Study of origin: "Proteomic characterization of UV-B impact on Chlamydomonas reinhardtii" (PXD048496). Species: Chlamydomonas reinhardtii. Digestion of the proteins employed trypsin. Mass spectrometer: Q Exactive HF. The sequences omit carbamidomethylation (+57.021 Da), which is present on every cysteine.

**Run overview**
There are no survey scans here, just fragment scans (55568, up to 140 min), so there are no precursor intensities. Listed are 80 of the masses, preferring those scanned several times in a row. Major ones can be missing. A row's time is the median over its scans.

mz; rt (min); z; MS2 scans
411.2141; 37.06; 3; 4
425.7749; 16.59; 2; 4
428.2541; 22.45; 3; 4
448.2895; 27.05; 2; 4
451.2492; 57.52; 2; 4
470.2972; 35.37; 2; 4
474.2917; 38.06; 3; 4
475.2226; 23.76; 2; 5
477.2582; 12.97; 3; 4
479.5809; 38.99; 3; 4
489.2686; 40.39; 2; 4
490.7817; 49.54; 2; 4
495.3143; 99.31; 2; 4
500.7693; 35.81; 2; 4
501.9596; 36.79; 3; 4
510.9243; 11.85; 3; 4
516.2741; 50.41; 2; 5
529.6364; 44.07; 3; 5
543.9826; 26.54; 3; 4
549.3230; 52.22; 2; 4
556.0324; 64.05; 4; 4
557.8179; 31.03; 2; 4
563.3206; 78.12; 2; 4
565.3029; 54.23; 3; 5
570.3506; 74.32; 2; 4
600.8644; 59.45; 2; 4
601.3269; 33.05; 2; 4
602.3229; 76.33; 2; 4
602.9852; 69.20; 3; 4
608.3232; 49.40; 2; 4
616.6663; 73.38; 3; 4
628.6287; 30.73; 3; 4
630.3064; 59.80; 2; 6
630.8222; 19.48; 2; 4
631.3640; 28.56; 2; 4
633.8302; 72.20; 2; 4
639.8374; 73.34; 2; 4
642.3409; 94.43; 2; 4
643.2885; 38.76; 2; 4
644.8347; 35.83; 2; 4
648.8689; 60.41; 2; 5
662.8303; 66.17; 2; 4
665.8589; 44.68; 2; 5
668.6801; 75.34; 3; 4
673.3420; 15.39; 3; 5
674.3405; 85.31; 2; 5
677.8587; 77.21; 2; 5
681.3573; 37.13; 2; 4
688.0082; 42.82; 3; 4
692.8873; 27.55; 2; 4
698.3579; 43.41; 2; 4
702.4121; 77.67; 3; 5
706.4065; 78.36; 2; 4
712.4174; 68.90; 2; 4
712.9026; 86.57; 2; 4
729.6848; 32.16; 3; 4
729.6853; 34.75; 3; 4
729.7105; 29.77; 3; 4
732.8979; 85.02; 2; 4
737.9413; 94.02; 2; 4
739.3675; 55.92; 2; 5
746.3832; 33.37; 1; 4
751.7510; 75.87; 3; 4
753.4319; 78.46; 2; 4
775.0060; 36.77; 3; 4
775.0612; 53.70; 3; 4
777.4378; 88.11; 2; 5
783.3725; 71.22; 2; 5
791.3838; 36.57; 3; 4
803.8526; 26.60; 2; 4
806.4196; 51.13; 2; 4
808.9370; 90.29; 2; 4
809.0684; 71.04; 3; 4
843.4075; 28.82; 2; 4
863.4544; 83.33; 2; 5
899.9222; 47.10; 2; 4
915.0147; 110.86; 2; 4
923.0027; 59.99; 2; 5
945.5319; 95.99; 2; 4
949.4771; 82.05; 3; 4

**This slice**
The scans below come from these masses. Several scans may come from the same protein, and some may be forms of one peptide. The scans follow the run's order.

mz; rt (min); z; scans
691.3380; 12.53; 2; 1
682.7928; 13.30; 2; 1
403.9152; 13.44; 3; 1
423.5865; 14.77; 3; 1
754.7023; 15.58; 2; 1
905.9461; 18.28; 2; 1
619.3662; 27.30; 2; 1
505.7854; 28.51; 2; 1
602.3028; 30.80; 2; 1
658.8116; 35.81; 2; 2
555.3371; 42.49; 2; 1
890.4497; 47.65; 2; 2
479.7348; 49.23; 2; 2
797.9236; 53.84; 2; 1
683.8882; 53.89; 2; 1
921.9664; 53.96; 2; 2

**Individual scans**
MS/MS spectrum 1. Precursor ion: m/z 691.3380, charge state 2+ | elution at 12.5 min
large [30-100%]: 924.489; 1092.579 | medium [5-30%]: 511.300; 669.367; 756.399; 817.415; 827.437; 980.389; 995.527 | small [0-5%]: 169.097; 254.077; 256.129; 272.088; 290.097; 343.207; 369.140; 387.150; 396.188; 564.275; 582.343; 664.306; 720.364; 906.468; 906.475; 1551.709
Ion assignments:
343.207,y_3 +PAR
511.300,y_5 +PA
669.367,y_7 +SA
756.399,y_8 +S
827.437,y_9 +A
924.489,y_10 +P
995.527,y_11 +A
1092.579,y_12 +P
290.097,b_3 +[Formyl]-SSS
387.150,b_4 +P
906.475,y_10-H2O
272.088,b_3-H2O
369.140,b_4-H2O
169.097,internal PA
256.129,internal SPA
Matches:
1. [Formyl]-SSSPAPASSAPAPAR	probable, 85%
2. another sequence or form	unlikely, 15%
From: Uncharacterized protein (CHLRE_10g436550v5, A0A2K3DA85)

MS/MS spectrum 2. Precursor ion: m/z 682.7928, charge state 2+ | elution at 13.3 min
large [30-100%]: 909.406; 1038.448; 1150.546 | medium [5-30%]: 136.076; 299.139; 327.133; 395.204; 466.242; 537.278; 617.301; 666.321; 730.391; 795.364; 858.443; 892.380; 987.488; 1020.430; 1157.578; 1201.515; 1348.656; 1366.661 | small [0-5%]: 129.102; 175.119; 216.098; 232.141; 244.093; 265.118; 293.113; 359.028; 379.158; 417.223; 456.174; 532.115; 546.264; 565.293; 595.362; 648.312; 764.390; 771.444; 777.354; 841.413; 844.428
Ion assignments:
175.119,y_1 +R
232.141,y_2 +G
395.204,y_3 +Y
466.242,y_4 +A
537.278,y_5 +A
666.321,y_6 +E
795.364,y_7 +E
909.406,y_8 +N
1038.448,y_9 +E
1201.515,y_10 +Y
327.133,b_2 +YY
456.174,b_3 +E
648.312,y_6-H2O
777.354,y_7-H2O
892.380,y_8-NH3
1020.430,y_9-H2O
299.139,a_2
216.098,internal EN-CO
244.093,internal EN
265.118,internal YE-CO
293.113,internal YE
136.076,immonium Y
Matches:
1. YYENEEAAYGR	confident, 99%
From: NADH dehydrogenase [ubiquinone] 1 alpha subcomplex subunit 12 (CHLRE_11g467767v5, Q6UP31)

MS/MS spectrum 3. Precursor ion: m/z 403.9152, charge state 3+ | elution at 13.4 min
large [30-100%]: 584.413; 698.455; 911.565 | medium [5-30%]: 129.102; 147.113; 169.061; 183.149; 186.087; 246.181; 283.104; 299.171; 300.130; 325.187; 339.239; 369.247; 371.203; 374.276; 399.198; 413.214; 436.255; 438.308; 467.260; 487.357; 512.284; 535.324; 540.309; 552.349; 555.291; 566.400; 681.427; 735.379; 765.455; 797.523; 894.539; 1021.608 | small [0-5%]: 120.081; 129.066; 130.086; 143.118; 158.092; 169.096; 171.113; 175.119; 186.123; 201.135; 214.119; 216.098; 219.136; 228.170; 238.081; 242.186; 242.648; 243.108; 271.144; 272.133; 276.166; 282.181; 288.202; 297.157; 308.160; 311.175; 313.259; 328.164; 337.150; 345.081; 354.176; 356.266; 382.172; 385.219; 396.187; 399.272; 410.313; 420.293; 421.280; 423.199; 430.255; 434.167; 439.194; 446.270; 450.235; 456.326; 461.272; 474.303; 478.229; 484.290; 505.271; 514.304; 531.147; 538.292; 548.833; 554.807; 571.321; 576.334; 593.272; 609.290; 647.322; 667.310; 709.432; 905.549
Ion assignments:
147.113,y_1 +K
246.181,y_2 +V
374.276,y_3 +K
487.357,y_4 +I
584.413,y_5 +P
698.455,y_6 +N
797.523,y_7 +V
911.565,y_8 +N
171.113,b_2 +IG
299.171,b_3 +Q
413.214,b_4 +N
512.284,b_5 +V
129.102,y_1-H2O
130.086,y_1-NH3
228.170,y_2-H2O
356.266,y_3-H2O
681.427,y_6-NH3
894.539,y_8-NH3
540.309,y_10-NH3 2+
396.187,b_4-NH3
143.118,a_2
385.219,a_4
484.290,a_5
158.092,internal GQ-CO
186.087,internal GQ
186.123,internal NV-CO
214.119,internal NV
242.186,internal IK
243.108,internal QN
300.130,internal GQN
325.187,internal NPI
328.164,internal NVN
339.239,internal PIK
399.198,internal GQNV
438.308,internal PIKV
Matches:
1. IGQNVNPIKVK	confident, 99%
From: Photosystem I reaction center subunit II, chloroplastic (psaD, Q39615)

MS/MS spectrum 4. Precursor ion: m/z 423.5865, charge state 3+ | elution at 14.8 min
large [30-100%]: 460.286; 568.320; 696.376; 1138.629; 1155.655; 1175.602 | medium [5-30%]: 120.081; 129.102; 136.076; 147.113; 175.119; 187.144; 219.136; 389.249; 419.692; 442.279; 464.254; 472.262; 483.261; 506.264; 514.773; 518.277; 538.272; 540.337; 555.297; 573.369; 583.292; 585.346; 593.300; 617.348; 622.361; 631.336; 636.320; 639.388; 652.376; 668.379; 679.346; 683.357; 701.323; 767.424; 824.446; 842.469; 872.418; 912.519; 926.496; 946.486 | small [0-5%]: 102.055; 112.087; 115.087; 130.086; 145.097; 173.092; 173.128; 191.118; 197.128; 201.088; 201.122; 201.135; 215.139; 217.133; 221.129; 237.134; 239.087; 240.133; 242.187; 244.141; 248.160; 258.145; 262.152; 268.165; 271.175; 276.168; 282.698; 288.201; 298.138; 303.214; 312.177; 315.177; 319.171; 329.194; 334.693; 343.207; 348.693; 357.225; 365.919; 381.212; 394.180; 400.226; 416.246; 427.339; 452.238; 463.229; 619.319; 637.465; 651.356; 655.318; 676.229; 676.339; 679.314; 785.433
Ion assignments:
175.119,y_1 +R
288.201,y_2 +L
389.249,y_3 +T
460.286,y_4 +A
573.369,y_5 +L
912.519,y_8 +PNQ
1155.655,y_10 +SR
201.122,b_2 +IS
357.225,b_3 +R
568.320,b_5 +PN
696.376,b_6 +Q
348.693,b_6 2+
271.175,y_2-NH3
442.279,y_4-H2O
1138.629,y_10-NH3
679.346,b_6-NH3
173.128,a_2
668.379,a_6
112.087,immonium R-NH3
Matches:
1. ISRPNQLATLR	confident, 99%
From: Uncharacterized protein (CHLRE_10g419050v5, A0A2K3D909)

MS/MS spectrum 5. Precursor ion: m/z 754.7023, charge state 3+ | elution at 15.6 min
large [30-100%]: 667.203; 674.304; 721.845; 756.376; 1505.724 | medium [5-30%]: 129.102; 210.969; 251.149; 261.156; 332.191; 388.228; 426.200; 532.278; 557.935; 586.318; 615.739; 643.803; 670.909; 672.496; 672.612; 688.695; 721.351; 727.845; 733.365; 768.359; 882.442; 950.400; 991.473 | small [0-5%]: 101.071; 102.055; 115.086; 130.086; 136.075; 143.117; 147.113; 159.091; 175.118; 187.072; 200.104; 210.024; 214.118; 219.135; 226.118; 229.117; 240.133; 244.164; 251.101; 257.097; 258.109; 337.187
Ion assignments:
147.113,y_1 +K
261.156,y_3 +GG
332.191,y_4 +A
532.278,y_6 +EA
251.149,b_2 +HL
768.359,b_7
1505.724,b_13
129.102,y_1-H2O
130.086,y_1-NH3
200.104,internal AAG
426.200,internal PQEA
101.071,immonium Q
102.055,immonium E
Matches:
1. HLPAFDSPQQQQQPQEAAGGK	probable, 90%
From: Uncharacterized protein (CHLRE_10g419050v5, A0A2K3D909)

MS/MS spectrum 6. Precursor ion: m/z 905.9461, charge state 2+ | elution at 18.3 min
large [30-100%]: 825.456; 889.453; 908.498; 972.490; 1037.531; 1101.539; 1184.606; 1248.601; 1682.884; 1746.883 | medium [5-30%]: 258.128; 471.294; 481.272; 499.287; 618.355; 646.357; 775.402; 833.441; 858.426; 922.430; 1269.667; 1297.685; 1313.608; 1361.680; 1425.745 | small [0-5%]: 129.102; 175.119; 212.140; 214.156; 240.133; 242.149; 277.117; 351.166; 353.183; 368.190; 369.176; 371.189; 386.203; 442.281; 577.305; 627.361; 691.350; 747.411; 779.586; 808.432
Ion assignments:
175.119,y_1 +R
577.305,y_5
691.350,y_7 +GG
889.453,y_9 +PT
386.203,b_3 +KEQ
499.287,b_4 +I
646.357,b_5 +F
775.402,b_6 +E
922.430,b_7 +M[Oxidation]
825.456,y_9-CH4SO
972.490,y_10-CH4SO
1101.539,y_11-CH4SO
1248.601,y_12-CH4SO
1361.680,y_13-CH4SO
240.133,b_2-H2O
368.190,b_3-H2O
369.176,b_3-NH3
481.272,b_4-H2O
471.294,a_4
Matches:
1. KEQIFEM[Oxidation]PTGGAAIM[Oxidation]R	probable, 90%
From: Photosystem I reaction center subunit II, chloroplastic (psaD, Q39615)

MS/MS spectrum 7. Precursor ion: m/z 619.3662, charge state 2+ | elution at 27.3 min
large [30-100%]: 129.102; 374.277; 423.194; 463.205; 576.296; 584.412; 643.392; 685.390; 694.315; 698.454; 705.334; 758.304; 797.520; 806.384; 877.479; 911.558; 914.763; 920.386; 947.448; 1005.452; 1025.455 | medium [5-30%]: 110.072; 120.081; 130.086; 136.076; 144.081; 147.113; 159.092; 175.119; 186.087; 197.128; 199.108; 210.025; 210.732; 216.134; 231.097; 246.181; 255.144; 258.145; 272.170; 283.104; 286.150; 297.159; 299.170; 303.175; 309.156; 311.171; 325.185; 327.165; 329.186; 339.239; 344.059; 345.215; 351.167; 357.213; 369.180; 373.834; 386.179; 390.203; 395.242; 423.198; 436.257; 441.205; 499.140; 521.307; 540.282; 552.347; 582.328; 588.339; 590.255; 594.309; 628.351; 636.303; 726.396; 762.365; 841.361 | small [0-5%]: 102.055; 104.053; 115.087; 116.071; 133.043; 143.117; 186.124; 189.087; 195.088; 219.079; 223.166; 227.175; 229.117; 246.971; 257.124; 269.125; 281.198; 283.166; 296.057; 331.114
Relative to scan 3, the neutral mass is about 27.99 Da heavier. Recurring here: that scan's y_1, y_2, y_3, y_5, y_6, y_7 and y_8. Shifted by that mass: scan 3's b_2 to 199.108, b_3 to 327.165, b_4 to 441.205, b_5 to 540.282.
Ion assignments:
147.113,y_1 +K
246.181,y_2 +V
374.277,y_3 +K
584.412,y_5 +PI
698.454,y_6 +N
797.520,y_7 +V
911.558,y_8 +N
199.108,b_2 +[Formyl]-IG
327.165,b_3 +Q
441.205,b_4 +N
540.282,b_5 +V
129.102,y_1-H2O
130.086,y_1-NH3
309.156,b_3-H2O
423.198,b_4-H2O
636.303,b_6-H2O
299.170,a_3
311.171,internal VNP
325.185,internal NPI
339.239,internal PIK
Matches:
1. [Formyl]-IGQNVNPIKVK	likely, 80%
2. another sequence or form	unlikely, 20%
From: Photosystem I reaction center subunit II, chloroplastic (psaD, Q39615), if the peptide is right

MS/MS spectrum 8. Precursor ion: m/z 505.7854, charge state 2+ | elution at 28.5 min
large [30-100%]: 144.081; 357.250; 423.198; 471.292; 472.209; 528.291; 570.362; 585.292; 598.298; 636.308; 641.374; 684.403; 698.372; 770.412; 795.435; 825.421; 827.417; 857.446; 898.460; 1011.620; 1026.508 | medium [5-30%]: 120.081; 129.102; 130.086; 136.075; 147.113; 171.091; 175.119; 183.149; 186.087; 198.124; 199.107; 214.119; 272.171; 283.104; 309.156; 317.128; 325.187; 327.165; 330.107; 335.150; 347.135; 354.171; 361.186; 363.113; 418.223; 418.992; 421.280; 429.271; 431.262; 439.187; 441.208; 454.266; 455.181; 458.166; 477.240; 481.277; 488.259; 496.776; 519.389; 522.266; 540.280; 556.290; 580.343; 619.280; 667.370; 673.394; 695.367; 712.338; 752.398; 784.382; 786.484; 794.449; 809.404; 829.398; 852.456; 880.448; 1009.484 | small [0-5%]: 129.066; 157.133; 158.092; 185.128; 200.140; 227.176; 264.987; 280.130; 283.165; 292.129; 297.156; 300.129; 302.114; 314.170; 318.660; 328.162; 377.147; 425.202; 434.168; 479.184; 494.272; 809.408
Ion assignments:
147.113,y_1 +K
357.250,y_3 +PI
471.292,y_4 +N
570.362,y_5 +V
684.403,y_6 +N
199.107,b_2 +[Formyl]-IG
327.165,b_3 +Q
441.208,b_4 +N
540.280,b_5 +V
129.102,y_1-H2O
130.086,y_1-NH3
454.266,y_4-NH3
667.370,y_6-NH3
795.435,y_7-NH3
852.456,y_8-NH3
309.156,b_3-H2O
423.198,b_4-H2O
522.266,b_5-H2O
636.308,b_6-H2O
496.776,precursor-H2O 2+
300.129,internal GQN
325.187,internal NPI
328.162,internal NVN
Matches:
1. [Formyl]-IGQNVNPIK	probable, 85%
2. another sequence or form	unlikely, 15%
From: Photosystem I reaction center subunit II, chloroplastic (psaD, Q39615)

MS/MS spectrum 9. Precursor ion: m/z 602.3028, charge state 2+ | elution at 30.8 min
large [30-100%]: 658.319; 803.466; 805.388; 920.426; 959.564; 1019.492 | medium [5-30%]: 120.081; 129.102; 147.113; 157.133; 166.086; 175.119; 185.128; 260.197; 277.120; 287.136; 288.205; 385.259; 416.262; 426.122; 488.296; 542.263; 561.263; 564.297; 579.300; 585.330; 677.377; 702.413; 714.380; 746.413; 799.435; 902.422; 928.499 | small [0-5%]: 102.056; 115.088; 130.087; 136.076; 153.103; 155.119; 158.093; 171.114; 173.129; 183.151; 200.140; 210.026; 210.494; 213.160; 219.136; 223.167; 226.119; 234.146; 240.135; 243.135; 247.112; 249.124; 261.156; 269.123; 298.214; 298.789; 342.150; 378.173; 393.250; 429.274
Ion assignments:
175.119,y_1 +R
561.263,y_4 +EQE
658.319,y_5 +P
805.388,y_6 +F
920.426,y_7 +D
1019.492,y_8 +V
185.128,b_2 +AL
158.093,y_1-NH3
287.136,y_2-NH3
902.422,y_7-H2O
157.133,a_2
213.160,internal LV
102.056,immonium E
120.081,immonium F
Matches:
1. ALVDFPEQER	confident, 99%
From: Large ribosomal subunit protein eL14 domain-containing protein (CHLRE_17g701200v5, A8IQE3)

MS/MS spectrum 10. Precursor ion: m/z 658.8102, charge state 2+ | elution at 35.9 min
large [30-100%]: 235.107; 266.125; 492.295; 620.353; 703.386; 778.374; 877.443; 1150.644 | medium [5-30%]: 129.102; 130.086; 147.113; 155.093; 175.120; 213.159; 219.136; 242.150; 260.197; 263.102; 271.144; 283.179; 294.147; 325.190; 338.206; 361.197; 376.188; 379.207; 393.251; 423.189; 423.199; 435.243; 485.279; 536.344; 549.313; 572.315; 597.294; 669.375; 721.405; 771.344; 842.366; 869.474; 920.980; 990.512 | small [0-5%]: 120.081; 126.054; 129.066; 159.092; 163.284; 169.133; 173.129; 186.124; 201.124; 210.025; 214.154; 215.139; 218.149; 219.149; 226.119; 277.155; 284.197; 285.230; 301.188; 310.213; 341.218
Ion assignments:
147.113,y_1 +K
294.147,y_2 +M[Oxidation]
423.189,y_3 +E
771.344,y_6 +NYA
842.366,y_7 +A
263.102,b_2 +DF
376.188,b_3 +I
129.102,y_1-H2O
130.086,y_1-NH3
778.374,y_7-CH4SO
877.443,y_8-CH4SO
235.107,a_2
120.081,immonium F
Matches:
1. DFIVANYAEM[Oxidation]K	confident, 99%
From: NADH:ubiquinone oxidoreductase B8 subunit (CHLRE_16g679500v5, Q6V9A9)
Further peaks fit a co-eluting peptide: HQLIGATVGSDNKLYIIK (3+, m/z 657.37): y_2 260.197, b_2 266.125, b_3 379.207, b_4 492.295, y_4 536.344, b_5 549.313, b_6 620.353, y_10 1150.644

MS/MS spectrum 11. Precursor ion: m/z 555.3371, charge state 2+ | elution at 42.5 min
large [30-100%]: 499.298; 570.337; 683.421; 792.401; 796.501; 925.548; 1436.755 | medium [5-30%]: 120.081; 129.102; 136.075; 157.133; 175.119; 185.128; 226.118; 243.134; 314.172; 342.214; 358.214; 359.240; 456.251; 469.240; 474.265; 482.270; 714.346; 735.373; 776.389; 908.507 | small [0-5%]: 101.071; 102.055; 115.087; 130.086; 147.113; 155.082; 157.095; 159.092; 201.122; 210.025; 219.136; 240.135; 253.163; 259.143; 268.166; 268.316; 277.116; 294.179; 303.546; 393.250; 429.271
Ion assignments:
175.119,y_1 +R
499.298,y_4 +PQV
570.337,y_5 +A
683.421,y_6 +L
342.214,y_6 2+
796.501,y_7 +L
925.548,y_8 +E
185.128,b_2 +AL
314.172,b_3 +E
482.270,y_4-NH3
157.133,a_2
226.118,internal PQ
243.134,internal LE
101.071,immonium Q
102.055,immonium E
Matches:
1. ALELLAPQVR	confident, 99%
From: Uncharacterized protein (CHLRE_10g419050v5, A0A2K3D909)

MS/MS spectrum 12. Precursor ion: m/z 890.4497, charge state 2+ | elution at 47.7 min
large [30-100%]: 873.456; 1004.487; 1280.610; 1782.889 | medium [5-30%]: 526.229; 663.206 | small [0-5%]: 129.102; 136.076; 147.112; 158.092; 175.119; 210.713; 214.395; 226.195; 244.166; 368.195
Ion assignments:
175.119,y_1 +R
873.456,y_9
1004.487,y_10 +M
1280.610,y_12 +FE
158.092,y_1-NH3
368.195,b_3-H2O
Matches:
1. KEQIFEMPTGGAAIMR isolated at M+1	probable, 90%
From: Photosystem I reaction center subunit II, chloroplastic (psaD, Q39615)

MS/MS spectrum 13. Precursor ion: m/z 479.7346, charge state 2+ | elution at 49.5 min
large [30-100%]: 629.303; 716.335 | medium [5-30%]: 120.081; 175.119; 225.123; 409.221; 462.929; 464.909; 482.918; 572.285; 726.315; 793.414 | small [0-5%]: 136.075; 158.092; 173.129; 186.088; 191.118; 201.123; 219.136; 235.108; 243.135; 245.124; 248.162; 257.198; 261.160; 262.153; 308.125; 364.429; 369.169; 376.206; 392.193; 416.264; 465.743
Ion assignments:
175.119,y_1 +R
262.153,y_2 +S
409.221,y_3 +F
572.285,y_4 +Y
629.303,y_5 +G
716.335,y_6 +S
243.135,b_2 +[Acetyl]-SL
158.092,y_1-NH3
245.124,y_2-NH3
392.193,y_3-NH3
225.123,b_2-H2O
173.129,internal LS-CO
201.123,internal LS
235.108,internal FS
308.125,internal SGY
120.081,immonium F
136.075,immonium Y
Matches:
1. [Acetyl]-SLSGYFSR	confident, 99%
From: NADH dehydrogenase [ubiquinone] 1 alpha subcomplex subunit 12 (CHLRE_11g467767v5, Q6UP31)

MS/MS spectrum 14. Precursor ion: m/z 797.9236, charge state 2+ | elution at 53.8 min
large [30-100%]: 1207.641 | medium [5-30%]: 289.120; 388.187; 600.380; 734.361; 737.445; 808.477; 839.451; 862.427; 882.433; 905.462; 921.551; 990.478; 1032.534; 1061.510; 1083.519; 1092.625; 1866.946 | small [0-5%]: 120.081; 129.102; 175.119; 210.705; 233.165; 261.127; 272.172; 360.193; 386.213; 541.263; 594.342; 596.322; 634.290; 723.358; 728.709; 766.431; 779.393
Ion assignments:
175.119,y_1 +R
600.380,y_5
737.445,y_6 +H
808.477,y_7 +A
921.551,y_8 +L
1092.625,y_10 +GN
1207.641,y_11 +D
289.120,b_2 +[Formyl]-M[Oxidation]L
388.187,b_3 +V
261.127,a_2
360.193,a_3
Matches:
1. [Formyl]-M[Oxidation]LVDGNLAHNVLVR	probable, 85%
2. another sequence or form	unlikely, 15%
From: NADH dehydrogenase [ubiquinone] 1 alpha subcomplex subunit 12 (CHLRE_11g467767v5, Q6UP31)

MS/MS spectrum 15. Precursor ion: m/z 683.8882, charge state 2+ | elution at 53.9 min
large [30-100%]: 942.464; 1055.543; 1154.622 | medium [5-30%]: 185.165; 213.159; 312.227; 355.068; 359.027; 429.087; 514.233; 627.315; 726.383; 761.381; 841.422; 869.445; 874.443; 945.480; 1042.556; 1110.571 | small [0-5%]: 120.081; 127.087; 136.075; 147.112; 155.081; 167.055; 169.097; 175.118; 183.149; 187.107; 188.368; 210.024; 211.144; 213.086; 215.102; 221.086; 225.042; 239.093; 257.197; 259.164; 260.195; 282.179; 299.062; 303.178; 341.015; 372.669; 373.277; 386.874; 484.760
Ion assignments:
175.118,y_1 +R
514.233,y_4 +D[Dehydrated]QN
627.315,y_5 +I
726.383,y_6 +V
841.422,y_7 +D
942.464,y_8 +T
1055.543,y_9 +I
1154.622,y_10 +V
213.159,b_2 +LV
312.227,b_3 +V
185.165,a_2
187.107,internal DV-CO
215.102,internal DV
Matches:
1. LVVITDVID[Dehydrated]QNR	probable, 85%
2. another sequence or form	unlikely, 15%
From: Large ribosomal subunit protein eL14 domain-containing protein (CHLRE_17g701200v5, A8IQE3)

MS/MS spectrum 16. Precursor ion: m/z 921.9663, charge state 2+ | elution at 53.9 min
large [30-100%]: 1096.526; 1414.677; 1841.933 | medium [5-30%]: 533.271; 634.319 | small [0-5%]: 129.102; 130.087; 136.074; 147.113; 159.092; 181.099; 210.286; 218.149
Ion assignments:
147.113,y_1 +K
218.149,y_2 +A
533.271,y_4 +WE
634.319,y_5 +T
1414.677,y_11
1096.526,b_9
129.102,y_1-H2O
130.087,y_1-NH3
136.074,immonium Y
159.092,immonium W
Matches:
1. KAQTEEFYVITWEAK	probable, 90%
From: Photosystem I reaction center subunit II, chloroplastic (psaD, Q39615)

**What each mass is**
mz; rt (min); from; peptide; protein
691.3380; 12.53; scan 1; [Formyl]-SSSPAPASSAPAPAR; Uncharacterized protein (A0A2K3DA85)
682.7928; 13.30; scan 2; YYENEEAAYGR; NADH dehydrogenase [ubiquinone] 1 alpha subcomplex subunit 12 (Q6UP31)
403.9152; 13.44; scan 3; IGQNVNPIKVK; psaD
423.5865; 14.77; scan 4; ISRPNQLATLR; Uncharacterized protein (A0A2K3D909)
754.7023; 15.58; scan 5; HLPAFDSPQQQQQPQEAAGGK; Uncharacterized protein (A0A2K3D909)
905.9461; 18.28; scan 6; KEQIFEM[Oxidation]PTGGAAIM[Oxidation]R; psaD
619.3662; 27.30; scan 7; [Formyl]-IGQNVNPIKVK (uncertain); psaD, if the peptide is right
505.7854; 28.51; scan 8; [Formyl]-IGQNVNPIK; psaD
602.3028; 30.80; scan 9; ALVDFPEQER; Large ribosomal subunit protein eL14 domain-containing protein (A8IQE3)
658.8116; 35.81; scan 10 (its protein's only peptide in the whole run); DFIVANYAEM[Oxidation]K; NADH:ubiquinone oxidoreductase B8 subunit (Q6V9A9) (rests on one peptide)
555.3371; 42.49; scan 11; ALELLAPQVR; Uncharacterized protein (A0A2K3D909)
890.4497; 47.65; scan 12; KEQIFEMPTGGAAIMR isolated at M+1; psaD
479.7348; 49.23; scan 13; [Acetyl]-SLSGYFSR; NADH dehydrogenase [ubiquinone] 1 alpha subcomplex subunit 12 (Q6UP31)
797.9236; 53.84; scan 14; [Formyl]-M[Oxidation]LVDGNLAHNVLVR; NADH dehydrogenase [ubiquinone] 1 alpha subcomplex subunit 12 (Q6UP31)
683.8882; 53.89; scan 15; LVVITDVID[Dehydrated]QNR; Large ribosomal subunit protein eL14 domain-containing protein (A8IQE3)
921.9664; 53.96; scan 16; KAQTEEFYVITWEAK; psaD

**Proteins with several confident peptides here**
- Scans 2, 13 and 14: 3 peptides of NADH dehydrogenase [ubiquinone] 1 alpha subcomplex subunit 12 (CHLRE_11g467767v5, Q6UP31). These scans cover residues 2-9, 31-44 and 61-71 of its 156 residues.
- Scans 3, 6, 8, 12 and 16: 4 peptides of Photosystem I reaction center subunit II, chloroplastic (psaD, Q39615). These scans cover residues 77-107 and 175-185 of its 196 residues. Scan 7 may belong here too.
- Scans 4, 5 and 11: 3 peptides of Uncharacterized protein (CHLRE_10g419050v5, A0A2K3D909). These scans cover residues 104-114, 229-249 and 655-664 of its 803 residues.
- Scans 9 and 15: 2 peptides of Large ribosomal subunit protein eL14 domain-containing protein (CHLRE_17g701200v5, A8IQE3). These scans cover residues 24-45 of its 137 residues.